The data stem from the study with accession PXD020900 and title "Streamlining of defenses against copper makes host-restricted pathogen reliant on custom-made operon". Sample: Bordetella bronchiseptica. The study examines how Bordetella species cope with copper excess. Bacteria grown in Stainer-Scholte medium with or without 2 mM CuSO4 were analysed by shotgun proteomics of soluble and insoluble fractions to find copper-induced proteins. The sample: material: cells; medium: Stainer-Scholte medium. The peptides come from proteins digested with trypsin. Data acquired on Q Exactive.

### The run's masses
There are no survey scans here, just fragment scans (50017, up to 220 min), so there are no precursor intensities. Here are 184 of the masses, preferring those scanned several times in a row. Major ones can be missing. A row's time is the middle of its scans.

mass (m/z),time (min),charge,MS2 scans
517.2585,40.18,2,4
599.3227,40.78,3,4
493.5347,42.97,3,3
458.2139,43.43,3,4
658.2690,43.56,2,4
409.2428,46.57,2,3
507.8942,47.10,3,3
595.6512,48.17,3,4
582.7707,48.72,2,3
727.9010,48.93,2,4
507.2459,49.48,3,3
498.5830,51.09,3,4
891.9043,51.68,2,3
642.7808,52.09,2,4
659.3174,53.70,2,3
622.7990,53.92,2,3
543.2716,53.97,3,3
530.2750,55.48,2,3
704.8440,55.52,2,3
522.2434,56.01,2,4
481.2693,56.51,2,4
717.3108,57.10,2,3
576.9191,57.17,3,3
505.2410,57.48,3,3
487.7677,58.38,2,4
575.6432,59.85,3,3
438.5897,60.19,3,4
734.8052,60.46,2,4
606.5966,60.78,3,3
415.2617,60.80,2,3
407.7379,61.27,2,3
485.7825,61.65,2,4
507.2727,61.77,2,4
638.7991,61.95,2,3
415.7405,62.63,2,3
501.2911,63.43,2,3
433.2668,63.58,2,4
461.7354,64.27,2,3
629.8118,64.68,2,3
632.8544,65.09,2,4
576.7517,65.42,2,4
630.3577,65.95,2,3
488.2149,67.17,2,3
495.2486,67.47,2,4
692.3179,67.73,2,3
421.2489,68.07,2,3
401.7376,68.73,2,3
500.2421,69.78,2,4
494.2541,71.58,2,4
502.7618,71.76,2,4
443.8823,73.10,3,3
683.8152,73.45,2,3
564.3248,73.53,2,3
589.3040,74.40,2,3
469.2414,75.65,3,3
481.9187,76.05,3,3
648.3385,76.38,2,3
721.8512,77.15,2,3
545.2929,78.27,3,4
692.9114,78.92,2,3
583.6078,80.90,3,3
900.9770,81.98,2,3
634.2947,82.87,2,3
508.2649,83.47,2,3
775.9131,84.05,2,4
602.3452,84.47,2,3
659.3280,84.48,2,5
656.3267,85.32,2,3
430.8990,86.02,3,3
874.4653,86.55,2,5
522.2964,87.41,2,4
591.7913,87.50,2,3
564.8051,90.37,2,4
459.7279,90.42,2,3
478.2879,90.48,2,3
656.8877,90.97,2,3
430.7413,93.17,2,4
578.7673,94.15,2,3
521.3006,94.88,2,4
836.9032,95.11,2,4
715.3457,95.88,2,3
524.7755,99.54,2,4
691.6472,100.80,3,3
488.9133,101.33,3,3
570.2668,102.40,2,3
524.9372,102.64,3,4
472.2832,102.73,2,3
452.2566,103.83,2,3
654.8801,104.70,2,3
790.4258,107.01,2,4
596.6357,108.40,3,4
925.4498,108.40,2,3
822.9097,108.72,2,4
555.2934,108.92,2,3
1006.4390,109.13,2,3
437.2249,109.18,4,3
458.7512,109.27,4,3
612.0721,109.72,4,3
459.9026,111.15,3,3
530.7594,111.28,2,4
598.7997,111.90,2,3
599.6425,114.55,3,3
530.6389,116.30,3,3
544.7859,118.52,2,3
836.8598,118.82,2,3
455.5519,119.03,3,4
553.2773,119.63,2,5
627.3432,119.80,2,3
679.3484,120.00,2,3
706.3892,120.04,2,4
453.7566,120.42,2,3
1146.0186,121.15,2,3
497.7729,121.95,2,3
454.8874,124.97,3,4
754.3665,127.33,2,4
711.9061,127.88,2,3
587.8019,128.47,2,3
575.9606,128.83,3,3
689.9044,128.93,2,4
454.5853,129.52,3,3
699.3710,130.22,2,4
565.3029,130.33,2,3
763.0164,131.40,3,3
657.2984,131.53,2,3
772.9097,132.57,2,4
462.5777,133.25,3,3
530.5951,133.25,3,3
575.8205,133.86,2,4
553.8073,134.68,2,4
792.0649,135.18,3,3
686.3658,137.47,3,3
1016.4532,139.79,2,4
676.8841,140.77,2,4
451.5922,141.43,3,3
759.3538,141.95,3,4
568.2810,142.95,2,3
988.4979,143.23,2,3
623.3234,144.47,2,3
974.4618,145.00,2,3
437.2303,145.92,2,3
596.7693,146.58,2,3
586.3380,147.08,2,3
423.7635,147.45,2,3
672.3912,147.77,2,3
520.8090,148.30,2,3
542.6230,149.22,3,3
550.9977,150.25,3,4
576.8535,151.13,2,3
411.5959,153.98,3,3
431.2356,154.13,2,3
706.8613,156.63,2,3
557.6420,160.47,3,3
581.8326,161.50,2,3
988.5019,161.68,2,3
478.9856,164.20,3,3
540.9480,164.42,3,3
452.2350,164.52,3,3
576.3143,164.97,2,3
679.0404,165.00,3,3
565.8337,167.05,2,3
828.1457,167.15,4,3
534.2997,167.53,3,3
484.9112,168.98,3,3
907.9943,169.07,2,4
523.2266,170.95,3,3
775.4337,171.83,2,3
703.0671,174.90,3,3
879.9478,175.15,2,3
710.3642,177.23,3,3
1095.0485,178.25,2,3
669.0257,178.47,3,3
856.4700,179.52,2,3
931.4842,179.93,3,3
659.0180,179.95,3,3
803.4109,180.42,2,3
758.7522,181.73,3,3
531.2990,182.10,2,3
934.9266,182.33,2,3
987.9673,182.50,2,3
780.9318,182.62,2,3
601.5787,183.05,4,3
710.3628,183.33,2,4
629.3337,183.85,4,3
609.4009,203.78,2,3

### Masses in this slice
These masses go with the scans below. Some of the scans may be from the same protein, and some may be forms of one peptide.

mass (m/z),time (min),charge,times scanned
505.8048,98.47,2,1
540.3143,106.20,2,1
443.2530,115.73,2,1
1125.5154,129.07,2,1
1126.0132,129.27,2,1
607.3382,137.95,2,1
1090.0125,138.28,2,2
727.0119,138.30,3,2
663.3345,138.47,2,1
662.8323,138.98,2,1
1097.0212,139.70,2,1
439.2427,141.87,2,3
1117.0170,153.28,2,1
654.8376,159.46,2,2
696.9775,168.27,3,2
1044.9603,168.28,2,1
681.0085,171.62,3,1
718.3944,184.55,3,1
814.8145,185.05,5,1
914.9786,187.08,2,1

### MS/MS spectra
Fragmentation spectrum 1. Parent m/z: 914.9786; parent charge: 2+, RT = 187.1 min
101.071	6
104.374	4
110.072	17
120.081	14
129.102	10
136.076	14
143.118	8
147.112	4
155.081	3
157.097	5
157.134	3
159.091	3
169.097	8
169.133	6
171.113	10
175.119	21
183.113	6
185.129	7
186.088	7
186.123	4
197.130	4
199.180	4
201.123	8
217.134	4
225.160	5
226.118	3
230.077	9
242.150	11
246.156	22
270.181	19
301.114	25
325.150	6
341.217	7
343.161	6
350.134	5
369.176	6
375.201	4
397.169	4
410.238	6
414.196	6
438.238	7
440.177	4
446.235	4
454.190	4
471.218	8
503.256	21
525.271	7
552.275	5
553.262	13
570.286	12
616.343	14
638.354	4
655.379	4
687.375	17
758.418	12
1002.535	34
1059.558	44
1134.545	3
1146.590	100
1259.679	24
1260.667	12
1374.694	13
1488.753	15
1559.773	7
What each peak is: 1146.590 y12, 1059.558 y11, 1002.535 y10, 301.114 internal AND, 1259.679 y13, 246.156 y2, 175.119 y1, 503.256 y5, 270.181 b3, 687.375 y7, 1488.753 y15, 120.081 F immonium, 616.343 y6, 553.262 b6-NH3, 1374.694 y14, 758.418 y8, 570.286 b6, 242.150 internal GIA, 129.102 a2, 171.113 internal GI, 230.077 internal ND, 143.118 internal GI-CO, 201.123 internal IS, 341.217 b4, 1559.773 y16, 438.238 b5-NH3, 186.088 internal AN, 185.129 internal IA, 183.113 internal IS-H2O, 343.161 internal NDI, 414.196 internal IAND, 157.097 b2, 552.275 b6-H2O, 446.235 y4, 375.201 y3, 157.134 internal IA-CO, 155.081 internal GP
Possible sequences:
#1 VGIANDISGPFAALGAEAR: 99%

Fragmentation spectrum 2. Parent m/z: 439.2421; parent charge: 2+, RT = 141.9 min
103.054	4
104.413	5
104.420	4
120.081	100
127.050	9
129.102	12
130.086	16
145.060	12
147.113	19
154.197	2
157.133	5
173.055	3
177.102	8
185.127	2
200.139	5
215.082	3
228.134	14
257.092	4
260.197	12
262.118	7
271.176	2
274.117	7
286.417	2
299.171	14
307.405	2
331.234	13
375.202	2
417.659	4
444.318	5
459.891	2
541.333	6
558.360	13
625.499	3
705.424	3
What each peak is: 120.081 F immonium, 147.113 y1, 130.086 y1-NH3, 299.171 internal NLA, 228.134 internal NL, 558.360 y5, 331.234 y3, 260.197 y2, 129.102 y1-H2O, 145.060 a2, 262.118 internal FN, 541.333 y5-NH3, 200.139 internal NL-CO, 157.133 internal LA-CO, 444.318 y4, 173.055 b2, 705.424 y6, 185.127 internal LA, 375.202 internal FNL
Possible sequences:
#1 DGFNLAIK: 99%

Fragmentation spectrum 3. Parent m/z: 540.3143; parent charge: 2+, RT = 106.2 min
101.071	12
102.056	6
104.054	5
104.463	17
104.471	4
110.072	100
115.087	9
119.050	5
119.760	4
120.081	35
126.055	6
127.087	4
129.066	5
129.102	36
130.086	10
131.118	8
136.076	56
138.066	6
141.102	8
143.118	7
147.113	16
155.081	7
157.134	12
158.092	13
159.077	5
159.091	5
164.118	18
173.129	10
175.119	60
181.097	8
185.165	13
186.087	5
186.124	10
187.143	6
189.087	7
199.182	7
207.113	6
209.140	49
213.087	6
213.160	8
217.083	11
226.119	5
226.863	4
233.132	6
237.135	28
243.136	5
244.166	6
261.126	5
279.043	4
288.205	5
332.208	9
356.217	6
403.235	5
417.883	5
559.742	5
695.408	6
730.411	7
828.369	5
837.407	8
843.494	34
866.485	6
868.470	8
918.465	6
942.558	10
What each peak is: 110.072 H immonium, 175.119 y1, 209.140 a2, 843.494 y7, 237.135 b2, 158.092 y1-NH3, 942.558 y8, 332.208 b3-H2O, 730.411 y6, 102.056 E immonium, 356.217 internal LLE
Possible sequences:
#1 HVLLEIAER: 99%

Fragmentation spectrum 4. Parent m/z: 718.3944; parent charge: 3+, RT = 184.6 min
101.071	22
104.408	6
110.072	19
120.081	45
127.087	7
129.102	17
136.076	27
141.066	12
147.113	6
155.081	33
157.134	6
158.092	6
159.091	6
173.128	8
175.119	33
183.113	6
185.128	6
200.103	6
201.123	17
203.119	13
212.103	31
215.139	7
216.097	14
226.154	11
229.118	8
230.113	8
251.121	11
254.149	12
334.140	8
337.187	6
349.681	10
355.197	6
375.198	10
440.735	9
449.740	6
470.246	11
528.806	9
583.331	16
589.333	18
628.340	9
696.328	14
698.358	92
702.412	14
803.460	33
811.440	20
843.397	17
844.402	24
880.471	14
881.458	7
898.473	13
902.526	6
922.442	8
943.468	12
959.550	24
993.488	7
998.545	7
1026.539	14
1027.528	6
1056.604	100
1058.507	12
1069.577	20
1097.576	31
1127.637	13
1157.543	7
What each peak is: 1056.604 y10, 698.358 b8, 803.460 y7, 175.119 y1, 155.081 internal PG, 1097.576 b12, 959.550 y9, 101.071 Q immonium, 1069.577 a12, 811.440 b9, 589.333 y5, 201.123 internal LS, 583.331 b7, 216.097 internal SQ, 702.412 y6, 1026.539 b11, 1127.637 y11, 898.473 b10, 254.149 internal PGV, 470.246 b6, 349.681 b8^2+, 375.198 y3, 528.806 y10^2+, 440.735 b10-H2O^2+, 173.128 internal LS-CO, 229.118 internal LD, 127.087 internal PG-CO, 215.139 internal TL, 902.526 y8, 355.197 internal PGVT, 185.128 internal LA, 449.740 b10^2+, 157.134 internal LA-CO, 158.092 y1-NH3, 183.113 internal LS-H2O, 200.103 internal QA
Possible sequences:
#1 RGAAGGLDLSQAPGVTLTLAER: 99%

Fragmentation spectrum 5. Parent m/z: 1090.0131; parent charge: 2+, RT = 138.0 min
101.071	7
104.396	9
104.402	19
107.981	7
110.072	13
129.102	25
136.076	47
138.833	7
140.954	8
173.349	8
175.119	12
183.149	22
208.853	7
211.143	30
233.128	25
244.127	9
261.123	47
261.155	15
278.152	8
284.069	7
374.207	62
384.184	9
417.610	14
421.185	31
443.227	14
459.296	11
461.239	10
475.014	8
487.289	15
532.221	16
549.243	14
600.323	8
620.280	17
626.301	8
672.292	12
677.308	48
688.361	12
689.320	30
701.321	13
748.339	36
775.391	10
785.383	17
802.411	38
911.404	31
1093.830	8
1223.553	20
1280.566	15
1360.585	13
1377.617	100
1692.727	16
What each peak is: 1377.617 y13, 374.207 b3, 677.308 y6, 261.123 internal PY, 136.076 Y immonium, 802.411 b7, 748.339 y7, 421.185 y3, 911.404 y8, 211.143 b2, 689.320 y13^2+, 233.128 internal PY-CO, 129.102 y1-H2O, 183.149 a2, 1223.553 y11, 785.383 b7-NH3, 620.280 y5, 532.221 y4-NH3, 1692.727 y16, 1280.566 y12, 261.155 y2, 487.289 b4, 549.243 y4, 1360.585 y13-NH3, 688.361 b6, 459.296 a4, 461.239 internal PYLS, 244.127 y2-NH3, 101.071 Q immonium
Possible sequences:
#1 IPYLSNNPGPSQYAGAQC[+57.0215]NK: 99%

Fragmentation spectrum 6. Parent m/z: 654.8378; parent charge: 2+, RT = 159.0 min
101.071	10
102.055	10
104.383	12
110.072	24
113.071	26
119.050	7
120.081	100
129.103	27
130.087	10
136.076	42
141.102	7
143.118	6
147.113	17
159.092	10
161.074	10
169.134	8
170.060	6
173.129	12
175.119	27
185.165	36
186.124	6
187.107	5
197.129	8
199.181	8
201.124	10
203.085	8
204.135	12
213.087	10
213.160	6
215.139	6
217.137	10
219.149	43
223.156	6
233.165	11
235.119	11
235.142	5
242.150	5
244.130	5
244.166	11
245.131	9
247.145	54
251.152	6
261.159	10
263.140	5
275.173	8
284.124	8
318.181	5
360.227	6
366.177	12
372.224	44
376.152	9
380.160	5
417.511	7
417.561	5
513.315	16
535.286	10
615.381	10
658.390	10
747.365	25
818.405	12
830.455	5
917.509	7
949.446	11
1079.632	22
What each peak is: 120.081 F immonium, 247.145 b2, 372.224 y4, 219.149 a2, 136.076 Y immonium, 129.103 y1-H2O, 747.365 y7, 147.113 y1, 818.405 y8, 204.135 y2, 949.446 y9, 233.165 internal FI-CO, 213.087 internal PD, 217.137 internal IM-CO, 535.286 y5, 130.087 y1-NH3, 261.159 internal FI, 245.131 internal IM, 376.152 internal PDY, 275.173 y3, 284.124 internal APD, 203.085 internal MA, 186.124 y2-H2O, 360.227 b3, 187.107 y2-NH3
Possible sequences:
#1 VFIMAPDYPAGK: 99%

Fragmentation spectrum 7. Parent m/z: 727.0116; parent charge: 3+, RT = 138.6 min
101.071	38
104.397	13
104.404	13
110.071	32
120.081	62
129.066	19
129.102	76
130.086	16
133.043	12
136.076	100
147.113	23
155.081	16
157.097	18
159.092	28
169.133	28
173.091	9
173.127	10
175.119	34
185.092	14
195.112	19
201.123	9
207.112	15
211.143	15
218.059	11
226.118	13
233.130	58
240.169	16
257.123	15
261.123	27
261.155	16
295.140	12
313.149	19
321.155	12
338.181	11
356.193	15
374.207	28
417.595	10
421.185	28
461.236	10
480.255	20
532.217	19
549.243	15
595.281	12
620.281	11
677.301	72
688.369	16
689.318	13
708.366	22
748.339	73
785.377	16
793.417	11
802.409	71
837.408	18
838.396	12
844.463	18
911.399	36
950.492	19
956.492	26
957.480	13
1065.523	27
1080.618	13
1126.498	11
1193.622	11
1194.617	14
The same neutral mass as scan 5, at another charge. The peaks in common include that scan's y2, y3, y4, y5, y6, y7, y8 and y13^2+.
What each peak is: 136.076 Y immonium, 129.102 y1-H2O, 748.339 y7, 677.301 y6, 802.409 b7, 101.071 Q immonium, 911.399 y8, 421.185 y3, 374.207 b3, 261.123 internal PY, 956.492 b9, 147.113 y1, 313.149 internal PSQ, 129.066 internal AG, 532.217 y4-NH3, 157.097 internal PS-CO, 130.086 y1-NH3, 785.377 b7-NH3, 155.081 internal PG, 688.369 b6, 261.155 y2, 549.243 y4, 257.123 internal GAQ, 211.143 b2, 356.193 b3-H2O, 185.092 internal PS, 689.318 y13^2+, 295.140 internal PSQ-H2O, 133.043 C(cam) immonium, 620.281 y5, 1126.498 y10, 173.127 internal LS-CO, 461.236 internal PYLS, 201.123 internal LS
Possible sequences:
#1 IPYLSNNPGPSQYAGAQC[+57.0215]NK: 99%
Probable second peptide in the scan: M[+15.9949]IKDLEIDAFSR, charge 2, m/z 727.37; its peaks: 175.119 y1, 480.255 y4, 595.281 y5, 708.366 y6, 837.408 y7, 950.492 y8, 1065.523 y9, 1193.622 y10

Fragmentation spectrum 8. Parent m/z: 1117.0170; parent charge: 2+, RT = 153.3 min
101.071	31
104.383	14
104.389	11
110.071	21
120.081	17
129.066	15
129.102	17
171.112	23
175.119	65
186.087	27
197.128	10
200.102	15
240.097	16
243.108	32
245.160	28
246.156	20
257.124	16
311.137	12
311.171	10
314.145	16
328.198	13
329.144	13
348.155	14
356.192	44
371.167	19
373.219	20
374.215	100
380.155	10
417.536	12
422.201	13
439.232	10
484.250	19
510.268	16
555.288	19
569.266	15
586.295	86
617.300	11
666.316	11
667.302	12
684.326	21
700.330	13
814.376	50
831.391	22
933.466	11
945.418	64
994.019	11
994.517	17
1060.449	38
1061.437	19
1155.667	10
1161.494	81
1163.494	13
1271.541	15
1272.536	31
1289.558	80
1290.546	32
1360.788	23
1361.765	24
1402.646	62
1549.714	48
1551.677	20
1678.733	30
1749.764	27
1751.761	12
What each peak is: 374.215 y3, 586.295 y5, 1161.494 y11, 1289.558 y12, 175.119 y1, 945.418 y9, 1402.646 y13, 814.376 y8, 1549.714 y14, 356.192 b4, 1060.449 y10, 243.108 internal GGQ, 1272.536 y12-NH3, 101.071 Q immonium, 1678.733 y15, 1749.764 y16, 186.087 internal GQ, 171.112 b2, 831.391 b8, 684.326 b7, 246.156 y2, 484.250 b5, 371.167 internal GGQQ, 555.288 b6, 120.081 F immonium, 257.124 internal QQ, 314.145 internal GQQ, 569.266 y5-NH3, 200.102 internal QA, 1271.541 y12-H2O, 348.155 internal AEF, 328.198 a4, 700.330 y6, 329.144 internal QAE, 667.302 b7-NH3, 311.137 internal QAE-H2O, 666.316 b7-H2O
Possible sequences:
#1 LGGQQAEFLQTDMGGNPDQAR: 99%

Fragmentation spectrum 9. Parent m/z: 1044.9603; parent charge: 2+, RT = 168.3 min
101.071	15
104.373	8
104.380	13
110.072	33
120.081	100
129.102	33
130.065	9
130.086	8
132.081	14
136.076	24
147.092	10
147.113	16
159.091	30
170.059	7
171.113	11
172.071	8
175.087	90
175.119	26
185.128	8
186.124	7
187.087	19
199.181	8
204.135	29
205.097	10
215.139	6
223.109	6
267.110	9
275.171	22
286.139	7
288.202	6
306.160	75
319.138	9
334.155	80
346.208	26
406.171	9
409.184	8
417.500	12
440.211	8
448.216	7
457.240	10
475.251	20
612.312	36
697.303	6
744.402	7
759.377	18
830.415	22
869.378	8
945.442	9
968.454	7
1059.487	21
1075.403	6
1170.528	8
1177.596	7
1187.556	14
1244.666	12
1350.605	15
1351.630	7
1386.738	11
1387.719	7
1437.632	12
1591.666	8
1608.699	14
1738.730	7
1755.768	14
What each peak is: 120.081 F immonium, 334.155 b2, 306.160 a2, 612.312 y6, 110.072 H immonium, 129.102 y1-H2O, 159.091 W immonium, 204.135 y2, 346.208 y4, 136.076 Y immonium, 275.171 y3, 830.415 y8, 1059.487 y10, 475.251 y5, 759.377 y7, 147.113 y1, 101.071 Q immonium, 1350.605 y12, 1608.699 y15, 1187.556 y11, 1755.768 y16, 1437.632 y13, 205.097 internal FG, 457.240 y5-H2O, 406.171 internal YQN, 319.138 internal FGN, 267.110 internal HE, 945.442 y9, 869.378 y16-H2O^2+, 130.086 y1-NH3, 172.071 internal GN, 1170.528 y11-NH3, 1591.666 y15-NH3, 409.184 internal HEAA, 186.124 y2-H2O, 1738.730 y16-NH3
Possible sequences:
#1 FWFGNSYQNDAFHEAAGK: 99%

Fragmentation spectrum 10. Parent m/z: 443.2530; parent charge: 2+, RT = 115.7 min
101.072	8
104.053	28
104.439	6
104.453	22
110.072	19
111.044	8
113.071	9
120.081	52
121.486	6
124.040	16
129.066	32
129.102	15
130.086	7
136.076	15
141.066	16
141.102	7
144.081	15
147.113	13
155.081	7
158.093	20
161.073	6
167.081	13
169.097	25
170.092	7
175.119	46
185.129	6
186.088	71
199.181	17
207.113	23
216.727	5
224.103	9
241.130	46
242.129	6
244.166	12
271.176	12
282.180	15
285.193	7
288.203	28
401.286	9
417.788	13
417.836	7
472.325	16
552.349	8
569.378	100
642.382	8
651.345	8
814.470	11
What each peak is: 569.378 y5, 186.088 b3, 175.119 y1, 129.066 b2, 288.203 y2, 104.053 M immonium, 169.097 internal PA, 158.093 a3, 472.325 y4, 282.180 internal PAL, 271.176 y2-NH3, 401.286 y3, 552.349 y5-NH3, 101.072 a2, 285.193 y5^2+, 141.102 internal PA-CO, 185.129 internal AL
Possible sequences:
#1 AGGMPALLR: 99%

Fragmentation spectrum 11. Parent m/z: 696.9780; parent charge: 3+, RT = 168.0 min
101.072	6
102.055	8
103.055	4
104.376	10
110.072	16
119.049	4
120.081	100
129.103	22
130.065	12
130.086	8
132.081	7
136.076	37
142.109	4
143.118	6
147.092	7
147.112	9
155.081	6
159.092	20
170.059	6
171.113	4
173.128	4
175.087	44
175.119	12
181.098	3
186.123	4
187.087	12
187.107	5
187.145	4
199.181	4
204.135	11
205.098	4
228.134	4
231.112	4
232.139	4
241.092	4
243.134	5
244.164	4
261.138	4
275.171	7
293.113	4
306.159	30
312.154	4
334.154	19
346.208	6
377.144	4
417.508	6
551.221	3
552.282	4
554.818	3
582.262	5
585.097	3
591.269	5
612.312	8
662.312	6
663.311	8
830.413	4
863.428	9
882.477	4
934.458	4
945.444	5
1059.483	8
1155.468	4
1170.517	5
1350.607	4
The same neutral mass as scan 9, in a different charge state and at about the same time. Shared peaks include that scan's y2, y3, y4, y6, y8, y9, y10 and y12.
What each peak is: 120.081 F immonium, 136.076 Y immonium, 306.159 a2, 129.103 y1-H2O, 159.092 W immonium, 334.154 b2, 110.072 H immonium, 204.135 y2, 147.112 y1, 102.055 E immonium, 612.312 y6, 1059.483 y10, 130.086 y1-NH3, 275.171 y3, 101.072 Q immonium, 346.208 y4, 945.444 y9, 1170.517 y11-NH3, 187.107 y2-NH3, 205.098 internal FG, 830.413 y8, 186.123 y2-H2O, 1350.607 y12
Possible sequences:
#1 FWFGNSYQNDAFHEAAGK: 98%

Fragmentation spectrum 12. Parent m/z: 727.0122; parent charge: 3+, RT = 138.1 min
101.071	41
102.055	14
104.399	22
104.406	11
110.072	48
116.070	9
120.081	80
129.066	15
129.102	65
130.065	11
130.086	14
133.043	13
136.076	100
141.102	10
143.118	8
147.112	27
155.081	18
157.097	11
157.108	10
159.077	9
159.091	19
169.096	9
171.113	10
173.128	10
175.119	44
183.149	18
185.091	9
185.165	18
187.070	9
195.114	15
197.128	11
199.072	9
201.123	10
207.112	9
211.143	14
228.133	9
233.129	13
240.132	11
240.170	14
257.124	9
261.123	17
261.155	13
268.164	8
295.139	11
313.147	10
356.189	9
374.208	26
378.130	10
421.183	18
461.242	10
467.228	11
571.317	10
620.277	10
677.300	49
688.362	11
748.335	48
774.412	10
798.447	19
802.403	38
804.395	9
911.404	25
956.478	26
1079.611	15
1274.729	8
The same precursor as scan 7. Recurring here: that scan's b9, y1, y2, y3, y5, y6, y7 and y8.
What each peak is: 136.076 Y immonium, 129.102 y1-H2O, 677.300 y6, 748.335 y7, 101.071 Q immonium, 802.403 b7, 147.112 y1, 956.478 b9, 374.208 b3, 911.404 y8, 421.183 y3, 183.149 a2, 130.086 y1-NH3, 211.143 b2, 261.155 y2, 133.043 C(cam) immonium, 295.139 internal PSQ-H2O, 688.362 b6, 620.277 y5, 774.412 a7, 313.147 internal PSQ, 257.124 internal GAQ, 356.189 b3-H2O
Possible sequences:
#1 IPYLSNNPGPSQYAGAQC[+57.0215]NK: 99%

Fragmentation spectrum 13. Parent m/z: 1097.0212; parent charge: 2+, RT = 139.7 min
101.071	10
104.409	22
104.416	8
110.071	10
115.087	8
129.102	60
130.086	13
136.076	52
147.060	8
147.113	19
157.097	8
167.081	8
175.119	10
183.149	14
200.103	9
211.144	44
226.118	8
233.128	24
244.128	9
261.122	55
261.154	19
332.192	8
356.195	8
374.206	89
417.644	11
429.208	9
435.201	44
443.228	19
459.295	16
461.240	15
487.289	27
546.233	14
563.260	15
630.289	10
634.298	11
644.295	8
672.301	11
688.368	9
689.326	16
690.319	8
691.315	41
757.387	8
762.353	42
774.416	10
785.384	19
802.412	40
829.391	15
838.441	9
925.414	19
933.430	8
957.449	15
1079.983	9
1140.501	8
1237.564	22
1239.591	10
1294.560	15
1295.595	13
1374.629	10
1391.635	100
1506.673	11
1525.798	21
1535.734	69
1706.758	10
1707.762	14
Compared with scan 12, the neutral mass is about 14.01 Da heavier. Recurring here: that scan's b2, b3, b6, b7, y1 and y2. Shifted by that mass: that scan's y3 to 435.201, y5 to 634.298, y6 to 691.315, y7 to 762.353, y8 to 925.414.
What each peak is: 1391.635 y13, 374.206 b3, 129.102 y1-H2O, 261.122 internal PY, 136.076 Y immonium, 435.201 y3, 211.144 b2, 762.353 y7, 691.315 y6, 802.412 b7, 487.289 b4, 233.128 internal PY-CO, 1237.564 y11, 147.113 y1, 925.414 y8, 261.154 y2, 785.384 b7-NH3, 689.326 internal PYLSNN, 459.295 a4, 461.240 internal PYLS, 563.260 y4, 546.233 y4-NH3, 183.149 a2, 1707.762 y16 iso1, 130.086 y1-NH3, 634.298 y5, 1374.629 y13-NH3, 774.416 a7, 1706.758 y16, 630.289 internal PGPSQY, 101.071 Q immonium, 688.368 b6, 244.128 y2-NH3, 429.208 internal LSNN, 200.103 internal AQ, 1140.501 y10, 356.195 b3-H2O
Possible sequences:
#1 IPYLSNNPGPSQYAGAQC[+71.0371]NK: 75%

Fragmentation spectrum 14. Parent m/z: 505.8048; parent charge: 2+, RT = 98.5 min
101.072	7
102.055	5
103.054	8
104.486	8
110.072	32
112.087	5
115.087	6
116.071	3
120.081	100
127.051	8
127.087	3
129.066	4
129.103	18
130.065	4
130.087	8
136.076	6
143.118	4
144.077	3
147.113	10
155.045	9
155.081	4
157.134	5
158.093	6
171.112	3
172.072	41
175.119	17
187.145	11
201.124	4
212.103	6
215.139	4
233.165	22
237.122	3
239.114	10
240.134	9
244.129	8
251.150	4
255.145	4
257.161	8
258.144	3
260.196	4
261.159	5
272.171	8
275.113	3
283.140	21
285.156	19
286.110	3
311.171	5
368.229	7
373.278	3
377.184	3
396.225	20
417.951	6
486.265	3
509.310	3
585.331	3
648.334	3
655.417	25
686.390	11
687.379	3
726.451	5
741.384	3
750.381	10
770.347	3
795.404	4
What each peak is: 172.072 b2, 655.417 y7, 283.140 internal APGG, 396.225 internal NLAP, 285.156 b3, 129.103 y1-H2O, 147.113 y1, 155.045 b2-NH3, 130.087 y1-NH3, 257.161 a3, 212.103 internal PGG, 726.451 y8, 260.196 y2, 373.278 y3, 144.077 a2, 509.310 internal PGGAII
Possible sequences:
#1 GNLAPGGAIIK: 99%

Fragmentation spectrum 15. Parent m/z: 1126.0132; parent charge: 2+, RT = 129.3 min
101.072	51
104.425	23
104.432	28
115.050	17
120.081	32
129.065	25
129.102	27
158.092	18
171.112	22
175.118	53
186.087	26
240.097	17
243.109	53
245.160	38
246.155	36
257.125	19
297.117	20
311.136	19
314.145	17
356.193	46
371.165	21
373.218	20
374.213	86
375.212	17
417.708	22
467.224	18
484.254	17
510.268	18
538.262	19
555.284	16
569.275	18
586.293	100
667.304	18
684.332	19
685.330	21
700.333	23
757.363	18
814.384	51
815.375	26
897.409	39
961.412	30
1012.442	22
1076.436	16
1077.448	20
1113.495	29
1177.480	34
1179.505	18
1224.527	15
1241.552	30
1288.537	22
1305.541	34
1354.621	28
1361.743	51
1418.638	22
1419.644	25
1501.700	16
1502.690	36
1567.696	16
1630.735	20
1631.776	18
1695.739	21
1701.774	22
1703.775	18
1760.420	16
What each peak is: 586.293 y5, 374.213 y3, 243.109 internal GGQ, 175.118 y1, 101.072 Q immonium, 814.384 y8, 356.193 b4, 897.409 y9-CH4SO, 246.155 y2, 1177.480 y11, 1305.541 y12, 120.081 F immonium, 961.412 y9, 1241.552 y12-CH4SO, 1113.495 y11-CH4SO, 186.087 internal GQ, 1419.644 y13 iso1, 700.333 y6, 171.112 b2, 1418.638 y13, 1288.537 y12-NH3, 1012.442 y10-CH4SO, 1701.774 y16-CH4SO, 371.165 internal GGQQ, 685.330 b7 iso1, 1630.735 y15-CH4SO, 1077.448 y10 iso1, 684.332 b7, 538.262 b6-NH3, 257.125 internal QQ, 757.363 y7, 467.224 b5-NH3, 158.092 y1-NH3, 569.275 y5-NH3, 667.304 b7-NH3, 314.145 internal GQQ, 115.050 internal GG, 484.254 b5, 1501.700 y14-CH4SO, 1076.436 y10, 555.284 b6
Possible sequences:
#1 LGGQQAEFLQTDM[+15.9949]GGNPDQAR as its M+2 isotope: 99%

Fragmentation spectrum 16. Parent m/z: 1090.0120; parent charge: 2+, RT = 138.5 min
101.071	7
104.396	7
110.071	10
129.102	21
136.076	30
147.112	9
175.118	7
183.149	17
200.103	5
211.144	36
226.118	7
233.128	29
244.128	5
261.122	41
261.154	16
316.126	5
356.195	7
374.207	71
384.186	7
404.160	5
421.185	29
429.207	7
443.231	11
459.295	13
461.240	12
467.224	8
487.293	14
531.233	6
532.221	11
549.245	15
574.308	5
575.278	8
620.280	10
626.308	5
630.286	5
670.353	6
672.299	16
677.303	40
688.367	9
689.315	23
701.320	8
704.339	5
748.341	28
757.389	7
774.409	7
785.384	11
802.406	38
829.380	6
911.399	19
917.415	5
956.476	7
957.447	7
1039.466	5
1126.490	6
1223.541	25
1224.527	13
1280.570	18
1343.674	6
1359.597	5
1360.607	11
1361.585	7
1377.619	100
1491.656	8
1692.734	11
The same precursor as scan 5. Shared peaks include scan 5's y6, y7, y8, y11, y12, y13, y13^2+ and y16.
What each peak is: 1377.619 y13, 374.207 b3, 261.122 internal PY, 677.303 y6, 802.406 b7, 211.144 b2, 136.076 Y immonium, 421.185 y3, 233.128 internal PY-CO, 748.341 y7, 1223.541 y11, 689.315 y13^2+, 129.102 y1-H2O, 911.399 y8, 1280.570 y12, 183.149 a2, 261.154 y2, 549.245 y4, 487.293 b4, 459.295 a4, 461.240 internal PYLS, 1360.607 y13-NH3, 785.384 b7-NH3, 1692.734 y16, 532.221 y4-NH3, 620.280 y5, 688.367 b6, 147.112 y1, 467.224 internal PGPSQ, 575.278 internal PYLSN, 1491.656 y14, 429.207 internal LSNN, 356.195 b3-H2O, 101.071 Q immonium, 956.476 b9, 774.409 a7, 1126.490 y10, 531.233 y4-H2O, 670.353 b6-H2O, 630.286 internal PGPSQY, 244.128 y2-NH3, 316.126 internal SNN, 1039.466 y9, 404.160 y3-NH3, 200.103 internal AQ, 1359.597 y13-H2O
Possible sequences:
#1 IPYLSNNPGPSQYAGAQC[+57.0215]NK: 99%

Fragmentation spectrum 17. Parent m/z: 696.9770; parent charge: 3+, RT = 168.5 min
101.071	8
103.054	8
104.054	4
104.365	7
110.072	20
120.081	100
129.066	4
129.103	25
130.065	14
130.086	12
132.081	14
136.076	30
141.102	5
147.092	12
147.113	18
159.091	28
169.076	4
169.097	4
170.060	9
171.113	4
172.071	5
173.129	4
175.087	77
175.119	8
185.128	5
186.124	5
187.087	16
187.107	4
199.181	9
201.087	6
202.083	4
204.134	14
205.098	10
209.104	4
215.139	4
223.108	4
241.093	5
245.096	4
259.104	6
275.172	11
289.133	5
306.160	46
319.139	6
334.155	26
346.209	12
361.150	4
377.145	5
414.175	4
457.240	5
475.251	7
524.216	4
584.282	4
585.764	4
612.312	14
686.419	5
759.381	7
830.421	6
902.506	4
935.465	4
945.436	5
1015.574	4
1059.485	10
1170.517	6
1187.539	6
The same precursor as scan 11. Shared peaks include that scan's y1, y2, y3, y4, y6, y8, y9 and y10.
What each peak is: 120.081 F immonium, 306.160 a2, 136.076 Y immonium, 159.091 W immonium, 334.155 b2, 129.103 y1-H2O, 110.072 H immonium, 147.113 y1, 204.134 y2, 612.312 y6, 346.209 y4, 130.086 y1-NH3, 275.172 y3, 205.098 internal FG, 1059.485 y10, 101.071 Q immonium, 475.251 y5, 759.381 y7, 319.139 internal FGN, 259.104 internal GNS, 830.421 y8, 1187.539 y11, 201.087 internal EA, 1170.517 y11-NH3, 945.436 y9, 241.093 internal GNS-H2O, 457.240 y5-H2O, 172.071 internal GN, 186.124 y2-H2O, 202.083 internal NS, 585.764 y11-NH3^2+, 187.107 y2-NH3, 129.066 internal AG, 414.175 internal FHE
Possible sequences:
#1 FWFGNSYQNDAFHEAAGK: 99%

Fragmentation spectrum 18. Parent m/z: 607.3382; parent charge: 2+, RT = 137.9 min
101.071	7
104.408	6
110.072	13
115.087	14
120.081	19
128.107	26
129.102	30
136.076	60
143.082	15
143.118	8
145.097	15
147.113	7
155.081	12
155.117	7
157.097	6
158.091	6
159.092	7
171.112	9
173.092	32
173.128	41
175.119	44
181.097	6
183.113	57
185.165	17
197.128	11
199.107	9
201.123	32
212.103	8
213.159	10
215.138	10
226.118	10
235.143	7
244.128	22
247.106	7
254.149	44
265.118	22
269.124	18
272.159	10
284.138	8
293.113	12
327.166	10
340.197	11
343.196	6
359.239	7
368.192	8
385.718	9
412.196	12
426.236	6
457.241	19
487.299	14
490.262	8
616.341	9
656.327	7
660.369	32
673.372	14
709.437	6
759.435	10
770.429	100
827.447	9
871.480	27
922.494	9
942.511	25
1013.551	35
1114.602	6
What each peak is: 770.429 y6, 183.113 b2-H2O, 254.149 b3-H2O, 175.119 y1, 173.128 a2, 1013.551 y9, 201.123 b2, 173.092 internal TA, 871.480 y7, 942.511 y8, 244.128 internal TAA, 143.082 internal AA, 145.097 internal TA-CO, 673.372 y5, 487.299 y4, 115.087 internal AA-CO, 155.081 internal TA-H2O, 412.196 internal PWQ, 272.159 b3, 226.118 internal TAA-H2O, 199.107 internal TP, 385.718 y6^2+, 171.112 internal TP-CO, 284.138 internal PW, 101.071 Q immonium, 359.239 y3, 159.092 W immonium, 158.091 y1-NH3, 1114.602 y10, 426.236 b5-H2O, 181.097 internal TP-H2O, 343.196 b4
Possible sequences:
#1 VTAATPWQLAR: 99%

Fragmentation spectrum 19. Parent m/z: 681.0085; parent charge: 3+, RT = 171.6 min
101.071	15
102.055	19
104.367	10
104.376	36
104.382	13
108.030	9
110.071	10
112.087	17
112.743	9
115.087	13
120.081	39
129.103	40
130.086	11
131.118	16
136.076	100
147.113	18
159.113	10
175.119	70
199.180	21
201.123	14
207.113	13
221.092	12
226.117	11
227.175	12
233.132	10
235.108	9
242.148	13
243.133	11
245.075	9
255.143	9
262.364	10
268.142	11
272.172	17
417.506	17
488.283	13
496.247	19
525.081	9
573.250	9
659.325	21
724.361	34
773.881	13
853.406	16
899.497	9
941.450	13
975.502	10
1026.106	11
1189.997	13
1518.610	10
What each peak is: 175.119 y1, 724.361 b6, 659.325 y12^2+, 496.247 b4, 102.055 E immonium, 112.087 R-NH3 immonium, 853.406 b7, 101.071 Q immonium, 488.283 y4, 268.142 b2, 975.502 y9
Possible sequences:
#1 [-17.0265]-QRLDLDEGRGELGMAIER: 90%

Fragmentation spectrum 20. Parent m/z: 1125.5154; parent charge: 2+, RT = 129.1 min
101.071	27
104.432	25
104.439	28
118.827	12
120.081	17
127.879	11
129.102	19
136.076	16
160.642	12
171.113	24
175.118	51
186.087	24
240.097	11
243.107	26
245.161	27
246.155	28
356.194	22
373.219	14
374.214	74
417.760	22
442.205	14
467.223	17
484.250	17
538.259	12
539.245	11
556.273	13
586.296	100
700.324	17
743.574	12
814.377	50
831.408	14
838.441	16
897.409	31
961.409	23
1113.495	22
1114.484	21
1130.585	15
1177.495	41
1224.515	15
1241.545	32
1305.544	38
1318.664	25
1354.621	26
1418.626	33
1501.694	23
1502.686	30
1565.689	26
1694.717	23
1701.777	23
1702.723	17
What each peak is: 586.296 y5, 374.214 y3, 175.118 y1, 814.377 y8, 1177.495 y11, 1305.544 y12, 1418.626 y13, 1241.545 y12-CH4SO, 897.409 y9-CH4SO, 1502.686 y14-CH4SO iso1, 246.155 y2, 101.071 Q immonium, 243.107 internal GGQ, 1565.689 y14, 1354.621 y13-CH4SO, 186.087 internal GQ, 171.113 b2, 961.409 y9, 1701.777 y16-CH4SO, 1501.694 y14-CH4SO, 1694.717 y15, 356.194 b4, 1113.495 y11-CH4SO, 484.250 b5, 120.081 F immonium, 467.223 b5-NH3, 700.324 y6, 831.408 b8, 538.259 b6-NH3
Possible sequences:
#1 LGGQQAEFLQTDM[+15.9949]GGNPDQAR as its M+1 isotope: 98%

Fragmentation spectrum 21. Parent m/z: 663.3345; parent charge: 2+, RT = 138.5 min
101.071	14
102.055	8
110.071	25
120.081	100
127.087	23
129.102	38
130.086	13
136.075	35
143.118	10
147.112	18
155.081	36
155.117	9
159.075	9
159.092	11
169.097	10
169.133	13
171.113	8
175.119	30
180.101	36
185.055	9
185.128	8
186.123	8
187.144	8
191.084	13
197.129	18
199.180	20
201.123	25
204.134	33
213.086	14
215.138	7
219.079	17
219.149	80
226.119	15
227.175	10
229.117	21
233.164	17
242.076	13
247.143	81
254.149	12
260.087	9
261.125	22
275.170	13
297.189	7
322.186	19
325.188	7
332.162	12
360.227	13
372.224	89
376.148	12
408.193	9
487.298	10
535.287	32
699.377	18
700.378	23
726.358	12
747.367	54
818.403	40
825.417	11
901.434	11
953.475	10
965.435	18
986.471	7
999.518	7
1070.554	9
What each peak is: 120.081 F immonium, 372.224 y4, 247.143 b2, 219.149 a2, 747.367 y7, 818.403 y8, 129.102 y1-H2O, 136.075 Y immonium, 204.134 y2, 535.287 y5, 261.125 internal IM[+15.9949], 147.112 y1, 965.435 y9, 219.079 internal M[+15.9949]A, 226.119 internal PAG, 213.086 internal PD, 275.170 y3, 130.086 y1-NH3, 191.084 internal M[+15.9949]A-CO, 360.227 b3, 376.148 internal PDY, 332.162 internal IM[+15.9949]A, 901.434 y9-CH4SO, 169.097 internal AP, 408.193 internal FIM[+15.9949], 186.123 y2-H2O
Possible sequences:
#1 VFIM[+15.9949]APDYPAGK as its M+1 isotope: 99%

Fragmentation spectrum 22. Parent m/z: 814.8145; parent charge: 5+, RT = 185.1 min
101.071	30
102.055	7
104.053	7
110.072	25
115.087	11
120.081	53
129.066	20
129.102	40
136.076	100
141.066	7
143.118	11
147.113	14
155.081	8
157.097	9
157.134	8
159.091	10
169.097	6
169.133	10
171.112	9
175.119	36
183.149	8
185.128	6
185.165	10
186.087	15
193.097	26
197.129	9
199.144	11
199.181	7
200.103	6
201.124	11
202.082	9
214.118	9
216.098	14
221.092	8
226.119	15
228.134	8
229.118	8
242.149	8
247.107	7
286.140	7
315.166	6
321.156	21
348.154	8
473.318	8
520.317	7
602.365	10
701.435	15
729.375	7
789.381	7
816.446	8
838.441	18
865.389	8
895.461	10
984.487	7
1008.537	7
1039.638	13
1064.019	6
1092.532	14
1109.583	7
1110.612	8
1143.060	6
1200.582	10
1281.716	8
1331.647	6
What each peak is: 136.076 Y immonium, 175.119 y1, 101.071 a2, 193.097 internal GY-CO, 110.072 H immonium, 129.066 b2, 838.441 y15^2+, 186.087 b3, 226.119 internal PQ, 701.435 y6, 1092.532 y20^2+, 216.098 internal NT, 1039.638 y9, 143.118 internal IG-CO, 201.124 internal VE-CO, 895.461 y16^2+, 602.365 y5, 169.133 internal PV-CO, 197.129 internal PV, 214.118 internal VN, 171.112 internal IG, 242.149 internal QL, 157.134 internal AL-CO, 221.092 internal GY, 229.118 internal VE, 1281.716 y12, 473.318 y4, 729.375 b15^2+, 102.055 E immonium, 520.317 y9^2+, 185.128 internal AL, 169.097 internal AP, 1143.060 y21^2+, 315.166 internal VNT, 1064.019 y19^2+
Possible sequences:
#1 GAGYTDDALARPVIGIVNTGSSYNPC[+57.0215]HGNAPQLVEAVKR as its M+2 isotope: 80%
#2 GAGYTDDALARPVIGIVN[+0.9840]TGSSYNPC[+57.0215]HGNAPQLVEAVKR as its M+1 isotope: 10%
Deamidation and a 13C precursor both add about 1 Da.

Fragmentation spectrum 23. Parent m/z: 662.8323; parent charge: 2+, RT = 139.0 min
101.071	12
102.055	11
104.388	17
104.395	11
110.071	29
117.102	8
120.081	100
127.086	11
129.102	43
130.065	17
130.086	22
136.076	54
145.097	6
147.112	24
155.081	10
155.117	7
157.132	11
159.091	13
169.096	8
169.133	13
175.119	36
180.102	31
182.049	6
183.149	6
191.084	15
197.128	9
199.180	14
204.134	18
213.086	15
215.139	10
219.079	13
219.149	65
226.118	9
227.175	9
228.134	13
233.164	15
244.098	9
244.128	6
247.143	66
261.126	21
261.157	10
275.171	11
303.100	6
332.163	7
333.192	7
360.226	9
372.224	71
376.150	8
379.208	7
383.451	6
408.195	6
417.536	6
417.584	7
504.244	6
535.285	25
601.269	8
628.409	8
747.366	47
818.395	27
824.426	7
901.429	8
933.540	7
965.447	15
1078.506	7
Against scan 6, the neutral mass is about 15.99 Da heavier. The peaks in common include that scan's b3, y1, y2, y3, y4, y5, y7 and y8. Moved by the same mass: scan 6's y9 to 965.447.
What each peak is: 120.081 F immonium, 372.224 y4, 247.143 b2, 219.149 a2, 136.076 Y immonium, 747.366 y7, 129.102 y1-H2O, 818.395 y8, 535.285 y5, 147.112 y1, 130.086 y1-NH3, 261.126 internal IM[+15.9949], 204.134 y2, 965.447 y9, 191.084 internal M[+15.9949]A-CO, 213.086 internal PD, 233.164 internal FI-CO, 219.079 internal M[+15.9949]A, 275.171 y3, 261.157 internal FI, 226.118 internal PAG, 360.226 b3, 376.150 internal PDY, 169.096 internal AP, 1078.506 y10, 332.163 internal IM[+15.9949]A, 408.195 internal FIM[+15.9949]
Possible sequences:
#1 VFIM[+15.9949]APDYPAGK: 99%

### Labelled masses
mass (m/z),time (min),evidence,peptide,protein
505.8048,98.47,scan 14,GNLAPGGAIIK,Dihydroxy-acid dehydratase (A0ABR4RFY4)
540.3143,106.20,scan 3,HVLLEIAER,ureE
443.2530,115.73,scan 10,AGGMPALLR,Dihydroxy-acid dehydratase (A0ABR4RFY4)
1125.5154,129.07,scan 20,LGGQQAEFLQTDM[+15.9949]GGNPDQAR as its M+1 isotope,Receptor family ligand-binding protein (A0ABR4RI99)
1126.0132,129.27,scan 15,LGGQQAEFLQTDM[+15.9949]GGNPDQAR as its M+2 isotope,Receptor family ligand-binding protein (A0ABR4RI99)
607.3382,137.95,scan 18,VTAATPWQLAR,ureE
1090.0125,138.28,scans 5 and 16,IPYLSNNPGPSQYAGAQC[+57.0215]NK,Receptor family ligand-binding protein (A0ABR4RI99)
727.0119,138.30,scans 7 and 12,IPYLSNNPGPSQYAGAQC[+57.0215]NK,Receptor family ligand-binding protein (A0ABR4RI99)
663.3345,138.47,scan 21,VFIM[+15.9949]APDYPAGK as its M+1 isotope,Receptor family ligand-binding protein (A0ABR4RI99)
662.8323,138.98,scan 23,VFIM[+15.9949]APDYPAGK,Receptor family ligand-binding protein (A0ABR4RI99)
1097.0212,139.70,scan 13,IPYLSNNPGPSQYAGAQC[+71.0371]NK (uncertain),"Receptor family ligand-binding protein (A0ABR4RI99), if the peptide is right"
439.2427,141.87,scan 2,DGFNLAIK,Receptor family ligand-binding protein (A0ABR4RI99)
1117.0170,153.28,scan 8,LGGQQAEFLQTDMGGNPDQAR,Receptor family ligand-binding protein (A0ABR4RI99)
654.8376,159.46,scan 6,VFIMAPDYPAGK,Receptor family ligand-binding protein (A0ABR4RI99)
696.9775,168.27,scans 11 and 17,FWFGNSYQNDAFHEAAGK,Receptor family ligand-binding protein (A0ABR4RI99)
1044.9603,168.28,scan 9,FWFGNSYQNDAFHEAAGK,Receptor family ligand-binding protein (A0ABR4RI99)
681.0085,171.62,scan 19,[-17.0265]-QRLDLDEGRGELGMAIER,ureE
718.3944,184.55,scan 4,RGAAGGLDLSQAPGVTLTLAER,ureE
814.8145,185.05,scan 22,GAGYTDDALARPVIGIVNTGSSYNPC[+57.0215]HGNAPQLVEAVKR as its M+2 isotope (uncertain),Dihydroxy-acid dehydratase (A0ABR4RFY4)
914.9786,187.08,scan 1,VGIANDISGPFAALGAEAR,Receptor family ligand-binding protein (A0ABR4RI99)

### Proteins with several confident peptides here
- Scans 1, 2, 5, 6, 7, 8, 9, 11, 12, 15, 16, 17, 20, 21 and 23: 6 peptides of Receptor family ligand-binding protein (L490_4244, A0ABR4RI99). These scans cover residues 25-51, 57-77, 113-150 and 160-171 of its 387 residues. Scan 13 may belong here too.
- Scans 3, 4, 18 and 19: 4 peptides of Urease accessory protein UreE (ureE, Q7WFF2). These scans cover residues 10-31, 36-53, 83-93 and 102-110 of its 205 residues.
- Scans 10, 14 and 22: 3 peptides of Dihydroxy-acid dehydratase (L490_2254, A0ABR4RFY4). These scans cover residues 37-75, 329-337 and 389-399 of its 580 residues.